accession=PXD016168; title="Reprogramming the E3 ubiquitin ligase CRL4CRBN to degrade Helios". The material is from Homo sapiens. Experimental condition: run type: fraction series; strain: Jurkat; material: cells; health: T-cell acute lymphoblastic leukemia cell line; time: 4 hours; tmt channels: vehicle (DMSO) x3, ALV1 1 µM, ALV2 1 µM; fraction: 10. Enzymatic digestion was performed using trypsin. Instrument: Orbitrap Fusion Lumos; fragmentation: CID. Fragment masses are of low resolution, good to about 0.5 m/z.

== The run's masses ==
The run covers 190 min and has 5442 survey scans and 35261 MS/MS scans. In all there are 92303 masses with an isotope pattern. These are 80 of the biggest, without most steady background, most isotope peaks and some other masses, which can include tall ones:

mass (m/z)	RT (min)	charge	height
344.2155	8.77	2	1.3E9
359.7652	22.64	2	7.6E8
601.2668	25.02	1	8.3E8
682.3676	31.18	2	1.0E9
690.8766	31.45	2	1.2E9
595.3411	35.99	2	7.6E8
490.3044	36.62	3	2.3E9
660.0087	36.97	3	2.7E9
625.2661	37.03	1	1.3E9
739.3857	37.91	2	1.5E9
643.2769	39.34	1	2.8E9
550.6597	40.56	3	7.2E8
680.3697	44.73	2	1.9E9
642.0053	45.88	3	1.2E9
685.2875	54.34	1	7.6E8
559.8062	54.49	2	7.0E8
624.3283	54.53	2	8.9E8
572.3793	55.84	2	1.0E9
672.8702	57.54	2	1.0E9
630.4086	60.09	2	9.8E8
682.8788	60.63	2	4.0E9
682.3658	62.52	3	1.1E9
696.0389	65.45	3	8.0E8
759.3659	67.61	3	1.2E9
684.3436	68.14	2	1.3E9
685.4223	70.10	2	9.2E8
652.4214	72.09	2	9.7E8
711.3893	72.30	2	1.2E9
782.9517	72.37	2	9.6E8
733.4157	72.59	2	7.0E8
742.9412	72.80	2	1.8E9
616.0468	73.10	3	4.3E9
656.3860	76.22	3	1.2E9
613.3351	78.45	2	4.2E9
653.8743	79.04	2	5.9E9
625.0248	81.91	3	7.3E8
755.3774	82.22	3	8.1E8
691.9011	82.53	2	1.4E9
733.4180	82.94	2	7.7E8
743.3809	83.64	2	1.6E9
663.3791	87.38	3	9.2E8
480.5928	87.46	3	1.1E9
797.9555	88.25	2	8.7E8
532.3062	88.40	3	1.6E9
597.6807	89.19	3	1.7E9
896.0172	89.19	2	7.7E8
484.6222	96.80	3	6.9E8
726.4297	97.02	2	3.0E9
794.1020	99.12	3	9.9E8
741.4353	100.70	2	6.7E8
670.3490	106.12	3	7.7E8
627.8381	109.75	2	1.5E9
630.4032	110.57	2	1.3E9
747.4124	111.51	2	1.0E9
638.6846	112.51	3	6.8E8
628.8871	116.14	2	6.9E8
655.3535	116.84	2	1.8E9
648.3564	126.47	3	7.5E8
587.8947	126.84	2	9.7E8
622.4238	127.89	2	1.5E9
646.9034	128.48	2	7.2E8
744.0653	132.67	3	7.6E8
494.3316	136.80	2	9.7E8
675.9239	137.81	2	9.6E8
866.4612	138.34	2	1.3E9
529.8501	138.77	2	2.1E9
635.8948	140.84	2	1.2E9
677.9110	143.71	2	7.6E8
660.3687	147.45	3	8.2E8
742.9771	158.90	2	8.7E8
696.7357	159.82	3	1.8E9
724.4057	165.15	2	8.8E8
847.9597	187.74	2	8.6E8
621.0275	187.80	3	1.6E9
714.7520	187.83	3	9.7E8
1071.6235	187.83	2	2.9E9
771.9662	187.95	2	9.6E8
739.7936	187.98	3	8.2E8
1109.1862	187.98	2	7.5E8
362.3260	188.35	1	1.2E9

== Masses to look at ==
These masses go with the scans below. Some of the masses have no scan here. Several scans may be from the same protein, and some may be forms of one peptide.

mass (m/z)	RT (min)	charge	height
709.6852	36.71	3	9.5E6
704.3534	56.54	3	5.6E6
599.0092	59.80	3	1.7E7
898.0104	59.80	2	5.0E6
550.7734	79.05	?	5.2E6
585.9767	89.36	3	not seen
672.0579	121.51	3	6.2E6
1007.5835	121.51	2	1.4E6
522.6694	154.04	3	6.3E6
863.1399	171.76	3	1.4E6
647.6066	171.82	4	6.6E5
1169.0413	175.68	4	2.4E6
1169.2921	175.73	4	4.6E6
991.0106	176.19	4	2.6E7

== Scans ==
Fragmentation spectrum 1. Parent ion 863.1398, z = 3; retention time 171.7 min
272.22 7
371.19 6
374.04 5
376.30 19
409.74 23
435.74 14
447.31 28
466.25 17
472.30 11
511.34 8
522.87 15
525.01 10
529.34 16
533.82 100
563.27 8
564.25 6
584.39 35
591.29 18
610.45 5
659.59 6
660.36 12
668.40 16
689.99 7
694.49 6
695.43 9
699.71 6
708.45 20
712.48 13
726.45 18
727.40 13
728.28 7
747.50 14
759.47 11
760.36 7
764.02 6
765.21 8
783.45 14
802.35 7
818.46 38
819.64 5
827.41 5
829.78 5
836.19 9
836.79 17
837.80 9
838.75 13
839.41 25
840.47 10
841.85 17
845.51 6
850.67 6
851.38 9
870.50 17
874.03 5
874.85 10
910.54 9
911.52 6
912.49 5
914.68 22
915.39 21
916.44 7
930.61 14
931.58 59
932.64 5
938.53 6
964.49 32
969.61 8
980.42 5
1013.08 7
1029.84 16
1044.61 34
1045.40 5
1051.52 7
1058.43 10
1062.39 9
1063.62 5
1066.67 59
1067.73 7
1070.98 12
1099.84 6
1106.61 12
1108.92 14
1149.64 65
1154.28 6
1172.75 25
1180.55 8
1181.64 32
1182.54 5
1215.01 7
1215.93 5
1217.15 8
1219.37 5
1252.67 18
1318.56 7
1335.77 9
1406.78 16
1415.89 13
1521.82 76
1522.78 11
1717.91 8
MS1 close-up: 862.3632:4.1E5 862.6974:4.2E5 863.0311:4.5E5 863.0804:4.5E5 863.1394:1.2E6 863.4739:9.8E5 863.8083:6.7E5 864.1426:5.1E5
Assignments:
533.82	y8^2
1521.82	b11
931.58	b6
1066.67	y8
818.46	b5
584.39	y3
1044.61	b7
1181.64	y9
447.31	y2
1172.75	b8
409.74	b5^2
708.45	y11^2
376.30	y1
1252.67	y10
591.29	y9^2 or a3
870.50	y6
668.40	b9^2
1406.78	b10
522.87	b7^2
435.74	y6^2
783.45	y5
747.50	b4
1415.89	y11
712.48	y4
1070.98	b17^2
1106.61	b18^2
472.30	b2
1522.78	b11 13C
1058.43	y17^2
1335.77	b9
969.61	y7
1717.91	b13
1067.73	y8 13C
938.53	b15^2
850.67	b13-H2O^2
694.49	y4-H2O
932.64	b6 13C
819.64	b5 13C
1182.54	y9 13C
First choice: (+229.16)-NQFQALLQYADPVSAQHAK(+229.16)
Probability: 99%

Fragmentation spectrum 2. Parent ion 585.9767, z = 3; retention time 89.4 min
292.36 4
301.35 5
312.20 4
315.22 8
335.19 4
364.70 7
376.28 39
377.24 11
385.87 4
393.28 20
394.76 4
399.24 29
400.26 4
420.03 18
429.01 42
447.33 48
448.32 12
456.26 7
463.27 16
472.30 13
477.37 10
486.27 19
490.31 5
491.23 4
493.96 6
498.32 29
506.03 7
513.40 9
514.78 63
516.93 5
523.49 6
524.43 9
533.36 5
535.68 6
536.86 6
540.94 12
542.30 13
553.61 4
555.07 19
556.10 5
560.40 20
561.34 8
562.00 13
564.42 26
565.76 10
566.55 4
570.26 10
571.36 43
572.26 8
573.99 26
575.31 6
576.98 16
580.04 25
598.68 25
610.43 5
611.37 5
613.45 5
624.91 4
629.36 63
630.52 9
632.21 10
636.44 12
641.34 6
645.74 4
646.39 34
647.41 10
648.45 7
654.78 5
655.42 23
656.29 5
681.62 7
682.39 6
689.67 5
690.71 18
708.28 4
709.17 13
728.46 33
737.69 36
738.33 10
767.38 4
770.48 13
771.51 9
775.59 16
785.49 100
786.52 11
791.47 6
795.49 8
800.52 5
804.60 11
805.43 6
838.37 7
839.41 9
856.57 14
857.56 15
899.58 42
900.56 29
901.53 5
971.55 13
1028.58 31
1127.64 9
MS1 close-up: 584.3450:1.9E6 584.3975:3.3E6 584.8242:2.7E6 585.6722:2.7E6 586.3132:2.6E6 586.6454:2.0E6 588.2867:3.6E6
Assignments:
785.49	y7 or b6
629.36	y5
514.78	y9^2 or b8^2
728.46	y6 or b5
1028.58	y9 or b8
498.32	y4
399.24	y3
564.42	b9^2
580.04	prec-H2O^3
393.28	y7^2 or b6^2
486.27	y8^2 or b7^2
542.30	b3
971.55	y8 or b7
477.37	b7-H2O^2 or y8-H2O^2
1127.64	b9
524.43	b3-H2O
630.52	y5 13C
315.22	y5^2 or a1
791.47	b13^2
611.37	y5-H2O
613.45	b4
400.26	y3 13C
312.20	y2
First choice: (+229.16)-LAQAN(+0.98)GWGVMVSHR
Probability: 99%

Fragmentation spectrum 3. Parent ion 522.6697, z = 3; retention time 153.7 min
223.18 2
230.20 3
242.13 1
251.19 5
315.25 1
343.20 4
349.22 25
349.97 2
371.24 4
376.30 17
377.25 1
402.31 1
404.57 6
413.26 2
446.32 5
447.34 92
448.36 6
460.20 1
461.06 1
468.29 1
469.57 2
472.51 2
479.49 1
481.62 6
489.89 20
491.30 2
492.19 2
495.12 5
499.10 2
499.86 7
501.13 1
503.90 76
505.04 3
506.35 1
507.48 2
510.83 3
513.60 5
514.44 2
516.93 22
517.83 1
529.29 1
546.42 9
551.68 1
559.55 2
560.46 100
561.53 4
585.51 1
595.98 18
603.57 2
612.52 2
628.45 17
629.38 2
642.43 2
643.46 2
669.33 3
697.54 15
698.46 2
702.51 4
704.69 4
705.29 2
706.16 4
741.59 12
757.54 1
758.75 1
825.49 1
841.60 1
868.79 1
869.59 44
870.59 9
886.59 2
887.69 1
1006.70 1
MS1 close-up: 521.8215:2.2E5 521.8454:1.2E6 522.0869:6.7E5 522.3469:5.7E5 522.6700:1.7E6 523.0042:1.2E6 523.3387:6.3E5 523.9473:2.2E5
Assignments:
560.46	y3
447.34	y2
503.90	b6^2
869.59	b5
349.22	y4^2
516.93	prec-H2O^3
595.98	b8^2
376.30	y1
628.45	b3
697.54	y4
741.59	b4
870.59	b5 13C
448.36	y2 13C
343.20	b1
561.53	y3 13C
371.24	b4^2
612.52	y8^2
629.38	b3 13C
698.46	y4 13C
377.25	y1 13C
First choice: (+229.16)-IWVLQHLAK(+229.16)
Probability: 99%

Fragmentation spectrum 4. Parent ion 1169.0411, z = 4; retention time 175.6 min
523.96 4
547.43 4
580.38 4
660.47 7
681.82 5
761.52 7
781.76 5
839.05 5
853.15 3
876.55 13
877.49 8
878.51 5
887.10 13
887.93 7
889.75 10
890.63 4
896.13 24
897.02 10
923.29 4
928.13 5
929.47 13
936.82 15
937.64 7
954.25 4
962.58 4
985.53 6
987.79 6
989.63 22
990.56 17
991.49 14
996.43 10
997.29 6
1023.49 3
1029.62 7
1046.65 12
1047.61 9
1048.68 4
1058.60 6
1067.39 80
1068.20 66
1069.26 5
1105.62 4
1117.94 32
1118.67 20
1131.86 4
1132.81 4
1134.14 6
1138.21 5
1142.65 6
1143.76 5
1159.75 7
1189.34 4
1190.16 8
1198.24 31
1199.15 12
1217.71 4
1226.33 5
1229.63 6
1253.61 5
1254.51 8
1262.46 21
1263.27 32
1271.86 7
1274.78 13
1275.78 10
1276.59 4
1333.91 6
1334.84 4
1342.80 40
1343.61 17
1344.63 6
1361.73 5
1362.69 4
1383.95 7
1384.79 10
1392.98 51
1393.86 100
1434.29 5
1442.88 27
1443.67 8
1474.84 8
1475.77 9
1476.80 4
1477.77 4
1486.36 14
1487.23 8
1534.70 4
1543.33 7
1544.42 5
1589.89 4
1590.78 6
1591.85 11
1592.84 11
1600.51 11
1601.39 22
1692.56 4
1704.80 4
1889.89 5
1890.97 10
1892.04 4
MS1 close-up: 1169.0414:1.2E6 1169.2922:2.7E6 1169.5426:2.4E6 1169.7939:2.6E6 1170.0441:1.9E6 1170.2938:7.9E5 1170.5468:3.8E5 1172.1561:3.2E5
Assignments:
1067.39	y26^3 or y17^2
1392.98	y22^2
1117.94	y18^2
896.13	b15^2
989.63	b7
1262.46	y20^2 or b21-H2O^2
990.56	b7 13C
876.55	b6
1274.78	b10
1046.65	b8
1600.51	y26^2 or b27^2
1275.78	b10 13C
1047.61	b8 13C
877.49	b6 13C
1159.75	b9
660.47	b4
761.52	b5
1361.73	b11
1362.69	b11 13C
547.43	b3
1589.89	b13
First choice: (+229.16)-STELTDLGLDSLDNSVTC(+57.02)EC(+57.02)TPEETDSSENNLHADFAK(+229.16)
Probability: 99%

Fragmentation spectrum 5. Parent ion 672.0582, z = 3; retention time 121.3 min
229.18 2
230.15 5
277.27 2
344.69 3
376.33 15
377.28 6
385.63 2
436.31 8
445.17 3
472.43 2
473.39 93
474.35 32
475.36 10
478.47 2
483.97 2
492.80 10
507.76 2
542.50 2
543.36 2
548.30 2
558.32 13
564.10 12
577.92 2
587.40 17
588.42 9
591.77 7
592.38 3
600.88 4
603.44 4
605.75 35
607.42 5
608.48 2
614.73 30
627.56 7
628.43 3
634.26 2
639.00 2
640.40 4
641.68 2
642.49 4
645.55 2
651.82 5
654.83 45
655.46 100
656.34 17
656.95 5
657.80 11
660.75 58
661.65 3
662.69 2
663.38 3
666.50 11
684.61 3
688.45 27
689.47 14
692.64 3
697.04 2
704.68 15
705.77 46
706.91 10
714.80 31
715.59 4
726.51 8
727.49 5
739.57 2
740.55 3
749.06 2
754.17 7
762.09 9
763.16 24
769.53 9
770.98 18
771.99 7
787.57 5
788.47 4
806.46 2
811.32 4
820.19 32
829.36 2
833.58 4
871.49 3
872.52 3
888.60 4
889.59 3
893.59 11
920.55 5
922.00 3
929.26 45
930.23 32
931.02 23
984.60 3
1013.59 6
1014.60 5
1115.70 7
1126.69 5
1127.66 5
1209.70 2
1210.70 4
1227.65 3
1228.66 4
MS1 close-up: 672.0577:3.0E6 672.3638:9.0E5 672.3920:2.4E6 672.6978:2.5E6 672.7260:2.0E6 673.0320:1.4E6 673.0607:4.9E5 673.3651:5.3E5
Assignments:
473.39	y2
705.77	b12-H2O^2
654.83	b11-H2O^2
605.75	b10-H2O^2
474.35	y2 13C
820.19	b14^2
714.80	b12^2
614.73	b10^2
688.45	y4
587.40	y3
376.33	y1
689.47	y4 13C
564.10	b9^2
666.50	prec-H2O^3
492.80	y7-NH3^2 or y7-H2O^2
588.42	y3 13C
769.53	y5-H2O
726.51	b5
627.56	b4
1013.59	b8
787.57	y5
1014.60	b8 13C
1126.69	b9
888.60	y6
1227.65	b10
628.43	b4 13C
889.59	y6 13C
First choice: (+229.16)-GIQVVGDDLTVTNPK(+229.16)
Probability: 99%

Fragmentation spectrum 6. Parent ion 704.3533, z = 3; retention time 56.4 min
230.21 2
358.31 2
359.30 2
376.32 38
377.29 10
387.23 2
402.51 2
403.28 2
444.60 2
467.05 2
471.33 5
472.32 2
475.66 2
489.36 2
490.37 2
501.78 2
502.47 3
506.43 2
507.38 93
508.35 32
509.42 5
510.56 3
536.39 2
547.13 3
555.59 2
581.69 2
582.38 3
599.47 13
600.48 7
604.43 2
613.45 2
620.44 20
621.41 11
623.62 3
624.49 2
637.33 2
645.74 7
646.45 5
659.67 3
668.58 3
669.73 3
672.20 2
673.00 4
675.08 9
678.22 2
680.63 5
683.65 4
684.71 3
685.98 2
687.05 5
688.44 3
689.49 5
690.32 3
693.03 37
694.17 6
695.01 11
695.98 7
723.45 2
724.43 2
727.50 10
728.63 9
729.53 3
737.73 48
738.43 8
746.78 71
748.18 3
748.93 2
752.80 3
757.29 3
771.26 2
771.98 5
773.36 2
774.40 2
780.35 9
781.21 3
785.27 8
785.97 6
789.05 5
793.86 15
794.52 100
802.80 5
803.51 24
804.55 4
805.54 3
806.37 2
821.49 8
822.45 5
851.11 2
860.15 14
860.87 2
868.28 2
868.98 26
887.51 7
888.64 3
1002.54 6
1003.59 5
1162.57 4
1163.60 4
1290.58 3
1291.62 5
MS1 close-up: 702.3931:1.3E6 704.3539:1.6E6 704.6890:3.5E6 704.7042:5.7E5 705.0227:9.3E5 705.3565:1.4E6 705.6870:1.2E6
Assignments:
507.38	y2
746.78	b10^2
737.73	b10-H2O^2
376.32	y1
693.03	y9^2
508.35	y2 13C
620.44	y3
793.86	b11-H2O^2
599.47	b3
621.41	y3 13C
727.50	b4
377.29	y1 13C
821.49	y5
600.48	b3 13C
887.51	b5
1002.54	b6
471.33	b2
822.45	y5 13C
689.49	y4-H2O
1162.57	b7
1163.60	b7 13C
888.64	b5 13C
1290.58	b8
501.78	b6^2
490.37	y2-NH3
489.36	y2-H2O
472.32	b2 13C
First choice: (+229.16)-QLQQC(+57.02)DC(+57.02)QNSLMK(+229.16)
Probability: 99%

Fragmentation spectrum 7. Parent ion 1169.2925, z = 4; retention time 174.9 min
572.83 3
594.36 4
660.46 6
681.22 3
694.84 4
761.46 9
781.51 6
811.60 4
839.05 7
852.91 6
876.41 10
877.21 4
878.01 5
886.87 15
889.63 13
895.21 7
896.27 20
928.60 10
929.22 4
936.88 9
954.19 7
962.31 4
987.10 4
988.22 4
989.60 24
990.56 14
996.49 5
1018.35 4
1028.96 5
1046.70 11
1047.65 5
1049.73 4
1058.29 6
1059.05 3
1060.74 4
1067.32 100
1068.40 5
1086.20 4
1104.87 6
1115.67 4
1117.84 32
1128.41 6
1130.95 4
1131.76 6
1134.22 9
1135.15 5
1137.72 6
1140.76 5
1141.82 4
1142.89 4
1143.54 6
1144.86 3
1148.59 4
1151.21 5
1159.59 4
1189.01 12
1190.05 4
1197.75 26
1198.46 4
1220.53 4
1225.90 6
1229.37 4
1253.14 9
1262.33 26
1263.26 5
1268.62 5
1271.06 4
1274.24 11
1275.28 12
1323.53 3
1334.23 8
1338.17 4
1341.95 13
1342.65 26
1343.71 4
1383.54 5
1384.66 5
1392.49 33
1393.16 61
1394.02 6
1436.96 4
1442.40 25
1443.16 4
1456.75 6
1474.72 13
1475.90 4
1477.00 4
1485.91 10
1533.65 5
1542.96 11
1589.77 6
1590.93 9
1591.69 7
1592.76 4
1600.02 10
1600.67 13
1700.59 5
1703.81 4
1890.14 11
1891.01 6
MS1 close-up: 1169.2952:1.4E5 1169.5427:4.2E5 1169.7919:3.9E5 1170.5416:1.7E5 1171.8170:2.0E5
Assignments:
1067.32	y26^3 or y17^2
1392.49	y22^2
1117.84	y18^2
1197.75	y19^2
1262.33	y20^2 or b21-H2O^2
1442.40	y23^2
989.60	b7
990.56	b7 13C
1474.72	y11 or b12
1341.95	y21^2
1189.01	y19-NH3^2 or y19-H2O^2
1890.14	b16
1542.96	y25^2
1046.70	b8
1600.02	y26^2 or b27^2
1485.91	y24^2
876.41	b6
1253.14	y20-H2O^2
761.46	b5
1134.22	y28^3
1891.01	b16 13C
660.46	b4
1589.77	b13
1047.65	b8 13C
1159.59	b9
1703.81	b14
877.21	b6 13C
594.36	y3
First choice: (+229.16)-STELTDLGLDSLDNSVTC(+57.02)EC(+57.02)TPEETDSSENNLHADFAK(+229.16) selected as M+1
Probability: 85%
Runners-up: (+229.16)-STELTDLGLDSLDN(+0.98)SVTC(+57.02)EC(+57.02)TPEETDSSENNLHADFAK(+229.16), 5%

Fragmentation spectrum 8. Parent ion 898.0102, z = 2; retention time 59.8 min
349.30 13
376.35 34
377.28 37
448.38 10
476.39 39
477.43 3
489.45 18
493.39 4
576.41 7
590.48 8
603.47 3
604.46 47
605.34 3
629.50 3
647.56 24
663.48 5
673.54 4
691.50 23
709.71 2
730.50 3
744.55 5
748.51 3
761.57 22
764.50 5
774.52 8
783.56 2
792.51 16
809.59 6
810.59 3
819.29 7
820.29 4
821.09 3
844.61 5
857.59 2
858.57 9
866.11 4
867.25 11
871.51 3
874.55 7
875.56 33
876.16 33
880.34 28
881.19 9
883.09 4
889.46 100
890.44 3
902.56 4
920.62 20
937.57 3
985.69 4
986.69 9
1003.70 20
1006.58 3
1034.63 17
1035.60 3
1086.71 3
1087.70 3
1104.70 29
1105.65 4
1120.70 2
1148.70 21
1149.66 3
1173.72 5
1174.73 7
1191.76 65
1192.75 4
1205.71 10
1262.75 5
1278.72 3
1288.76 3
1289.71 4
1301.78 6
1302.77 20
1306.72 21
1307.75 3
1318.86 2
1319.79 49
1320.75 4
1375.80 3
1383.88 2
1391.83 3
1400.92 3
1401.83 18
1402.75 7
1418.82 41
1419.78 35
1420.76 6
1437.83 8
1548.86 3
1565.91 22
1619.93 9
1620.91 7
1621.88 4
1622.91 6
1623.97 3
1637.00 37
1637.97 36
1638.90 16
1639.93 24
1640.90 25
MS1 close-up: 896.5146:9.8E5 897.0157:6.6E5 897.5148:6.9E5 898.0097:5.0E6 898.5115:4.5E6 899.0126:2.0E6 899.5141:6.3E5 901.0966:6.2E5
Assignments:
889.46	prec-H2O^2
1191.76	y9
1319.79	y10
604.46	b3
1418.82	y11
476.39	b2
377.28	b1
376.35	y1
875.56	y6
1104.70	y8
647.56	y4
691.50	b4
761.57	y5
1148.70	b8
1306.72	b10
920.62	b6
1003.70	y7
1302.77	y10-NH3
489.45	y2
1401.83	b11-H2O or y11-NH3
1034.63	b7
792.51	b5
349.30	a1
448.38	a2
1205.71	b9
986.69	y7-NH3
858.57	y6-NH3
774.52	b5-H2O
590.48	y3
1174.73	y9-NH3
576.41	a3
1301.78	y10-H2O
764.50	a5
1173.72	y9-H2O
663.48	a4
744.55	y5-NH3
1320.75	y10 13C
673.54	b4-H2O
985.69	y7-H2O
1192.75	y9 13C
902.56	b6-H2O
1289.71	b10-NH3
1105.65	y8 13C
1400.92	y11-H2O
629.50	y4-H2O
1391.83	a11
1149.66	b8 13C
1278.72	a10
1087.70	y8-NH3
1035.60	b7 13C
477.43	b2 13C
1307.75	b10 13C
1086.71	y8-H2O
1288.76	b10-H2O
605.34	b3 13C
1120.70	a8
857.59	y6-H2O
First choice: (+229.16)-FVQSTQNNGTLK(+229.16)
Probability: 99%

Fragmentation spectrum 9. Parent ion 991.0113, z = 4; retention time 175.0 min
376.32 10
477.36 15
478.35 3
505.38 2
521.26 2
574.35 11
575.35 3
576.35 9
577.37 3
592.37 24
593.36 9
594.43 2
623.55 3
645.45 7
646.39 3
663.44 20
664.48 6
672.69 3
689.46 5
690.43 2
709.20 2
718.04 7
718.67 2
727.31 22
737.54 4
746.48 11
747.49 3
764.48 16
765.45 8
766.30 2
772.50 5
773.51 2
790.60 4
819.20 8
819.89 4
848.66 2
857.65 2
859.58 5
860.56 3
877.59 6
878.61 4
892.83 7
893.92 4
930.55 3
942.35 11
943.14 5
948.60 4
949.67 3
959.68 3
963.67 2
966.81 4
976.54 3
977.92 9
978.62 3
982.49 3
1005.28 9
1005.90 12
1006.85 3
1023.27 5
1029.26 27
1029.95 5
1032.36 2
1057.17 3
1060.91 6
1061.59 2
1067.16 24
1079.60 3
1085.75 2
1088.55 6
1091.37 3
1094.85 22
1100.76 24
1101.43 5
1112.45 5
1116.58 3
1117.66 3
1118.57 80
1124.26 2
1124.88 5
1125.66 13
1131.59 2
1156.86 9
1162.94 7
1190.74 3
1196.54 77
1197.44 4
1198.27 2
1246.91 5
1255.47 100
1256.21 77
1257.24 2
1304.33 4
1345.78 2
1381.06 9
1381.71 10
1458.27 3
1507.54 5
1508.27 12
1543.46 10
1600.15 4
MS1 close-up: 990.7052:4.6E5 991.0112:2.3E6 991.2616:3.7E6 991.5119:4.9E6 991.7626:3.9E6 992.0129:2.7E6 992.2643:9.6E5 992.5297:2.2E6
Assignments:
1255.47	b20^2
592.37	y3
663.44	y4
764.48	y5
477.36	y2
1005.90	b16^2
746.48	y5-H2O
574.35	y3-H2O
376.32	y1
593.36	y3 13C
1381.06	b23^2
765.45	y5 13C
645.45	y4-H2O
664.48	y4 13C
877.59	y6
689.46	b4
859.58	y6-H2O
948.60	y7
878.61	y6 13C
478.35	y2 13C
930.55	y7-H2O
1116.58	b8
949.67	y7 13C
690.43	b4 13C
521.26	b2
First choice: (+229.16)-QYPANQGQEVEYFVAGTHPYPPGPGVALTADTK(+229.16)
Probability: 90%

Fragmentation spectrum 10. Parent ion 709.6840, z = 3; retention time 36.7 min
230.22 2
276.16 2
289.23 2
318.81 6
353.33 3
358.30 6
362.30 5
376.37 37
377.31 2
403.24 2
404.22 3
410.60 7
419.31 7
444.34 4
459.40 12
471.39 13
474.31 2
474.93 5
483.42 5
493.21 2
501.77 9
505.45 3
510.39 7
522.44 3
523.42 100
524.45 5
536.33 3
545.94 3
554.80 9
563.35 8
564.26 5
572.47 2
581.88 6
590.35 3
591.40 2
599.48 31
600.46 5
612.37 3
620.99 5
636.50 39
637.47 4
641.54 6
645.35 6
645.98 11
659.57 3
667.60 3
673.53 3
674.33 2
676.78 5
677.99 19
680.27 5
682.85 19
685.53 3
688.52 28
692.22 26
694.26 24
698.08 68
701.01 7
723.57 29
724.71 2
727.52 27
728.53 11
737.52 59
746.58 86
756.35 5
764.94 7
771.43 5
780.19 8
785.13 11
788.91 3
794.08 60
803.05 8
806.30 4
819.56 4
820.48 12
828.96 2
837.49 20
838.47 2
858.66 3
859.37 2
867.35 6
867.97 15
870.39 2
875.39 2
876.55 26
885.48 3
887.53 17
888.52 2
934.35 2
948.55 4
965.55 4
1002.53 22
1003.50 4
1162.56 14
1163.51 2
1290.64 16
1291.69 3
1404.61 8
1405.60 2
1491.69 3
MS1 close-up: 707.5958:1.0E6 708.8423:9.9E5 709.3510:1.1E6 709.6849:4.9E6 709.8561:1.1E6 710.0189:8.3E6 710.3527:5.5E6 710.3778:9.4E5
Against scan 6, this peptide measures about 15.99 Da heavier. The peaks in common include scan 6's b4, b5, b6, b6^2, b7, b8, b10^2 and y1. Shifted by that mass, divided by the ion's charge: that scan's y2 to 523.42, y3 to 636.50, y5 to 837.49, y9^2 to 701.01.
Assignments:
523.42	y2
746.58	b10^2
794.08	b11-H2O^2
737.52	b10-H2O^2
636.50	y3
376.37	y1
599.48	b3
723.57	y4
727.52	b4
876.55	b12^2 or y12-H2O^2
1002.53	b6
837.49	y5
887.53	b5
1290.64	b8
1162.56	b7
471.39	b2
820.48	y5-NH3 or y11-NH3^2
645.98	b8^2
728.53	b4 13C
501.77	b6^2
803.05	b11^2
563.35	y7^2
1404.61	b9
419.31	y5^2
764.94	y10^2
701.01	y9^2
581.88	b7^2
318.81	y3^2
524.45	y2 13C
620.99	y8^2
600.46	b3 13C
483.42	y6^2
362.30	y4^2
819.56	y5-H2O
637.47	y3 13C
948.55	y6-NH3
1003.50	b6 13C
965.55	y6
885.48	y12^2
1491.69	b10
1291.69	b8 13C
505.45	y2-H2O
1163.51	b7 13C
724.71	y4 13C
838.47	y5 13C
828.96	y11^2
888.52	b5 13C
377.31	y1 13C
1405.60	b9 13C
First choice: (+229.16)-QLQQC(+57.02)DC(+57.02)QNSLM(+15.99)K(+229.16)
Probability: 99%

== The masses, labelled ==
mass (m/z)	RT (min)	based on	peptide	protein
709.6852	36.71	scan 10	(+229.16)-QLQQC(+57.02)DC(+57.02)QNSLM(+15.99)K(+229.16)	DOCK10
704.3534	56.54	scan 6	(+229.16)-QLQQC(+57.02)DC(+57.02)QNSLMK(+229.16)	DOCK10
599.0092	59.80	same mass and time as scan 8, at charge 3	(+229.16)-FVQSTQNNGTLK(+229.16)	DOCK10
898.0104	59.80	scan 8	(+229.16)-FVQSTQNNGTLK(+229.16)	DOCK10
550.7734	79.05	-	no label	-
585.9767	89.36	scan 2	(+229.16)-LAQAN(+0.98)GWGVMVSHR	ENO1
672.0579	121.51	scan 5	(+229.16)-GIQVVGDDLTVTNPK(+229.16)	ENO1
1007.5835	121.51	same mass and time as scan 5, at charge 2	(+229.16)-GIQVVGDDLTVTNPK(+229.16)	ENO1
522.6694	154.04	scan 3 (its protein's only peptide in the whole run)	(+229.16)-IWVLQHLAK(+229.16)	PTAR1 (rests on one peptide)
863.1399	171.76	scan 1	(+229.16)-NQFQALLQYADPVSAQHAK(+229.16)	PTBP1
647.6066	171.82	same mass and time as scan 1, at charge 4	(+229.16)-NQFQALLQYADPVSAQHAK(+229.16)	PTBP1
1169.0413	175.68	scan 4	(+229.16)-STELTDLGLDSLDNSVTC(+57.02)EC(+57.02)TPEETDSSENNLHADFAK(+229.16)	DOCK10
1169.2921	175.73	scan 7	(+229.16)-STELTDLGLDSLDNSVTC(+57.02)EC(+57.02)TPEETDSSENNLHADFAK(+229.16) selected as M+1	DOCK10
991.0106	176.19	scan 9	(+229.16)-QYPANQGQEVEYFVAGTHPYPPGPGVALTADTK(+229.16)	PLRG1

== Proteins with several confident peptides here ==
- Scans 2 and 5: 2 peptides of Alpha-enolase (ENO1, P06733). These scans cover residues 312-326 and 359-372 of its 434 residues.
- Scans 4, 6, 7, 8 and 10: 3 peptides of Dedicator of cytokinesis protein 10 (DOCK10, Q96BY6). These scans cover residues 302-339, 1397-1408 and 1504-1516 of its 2186 residues.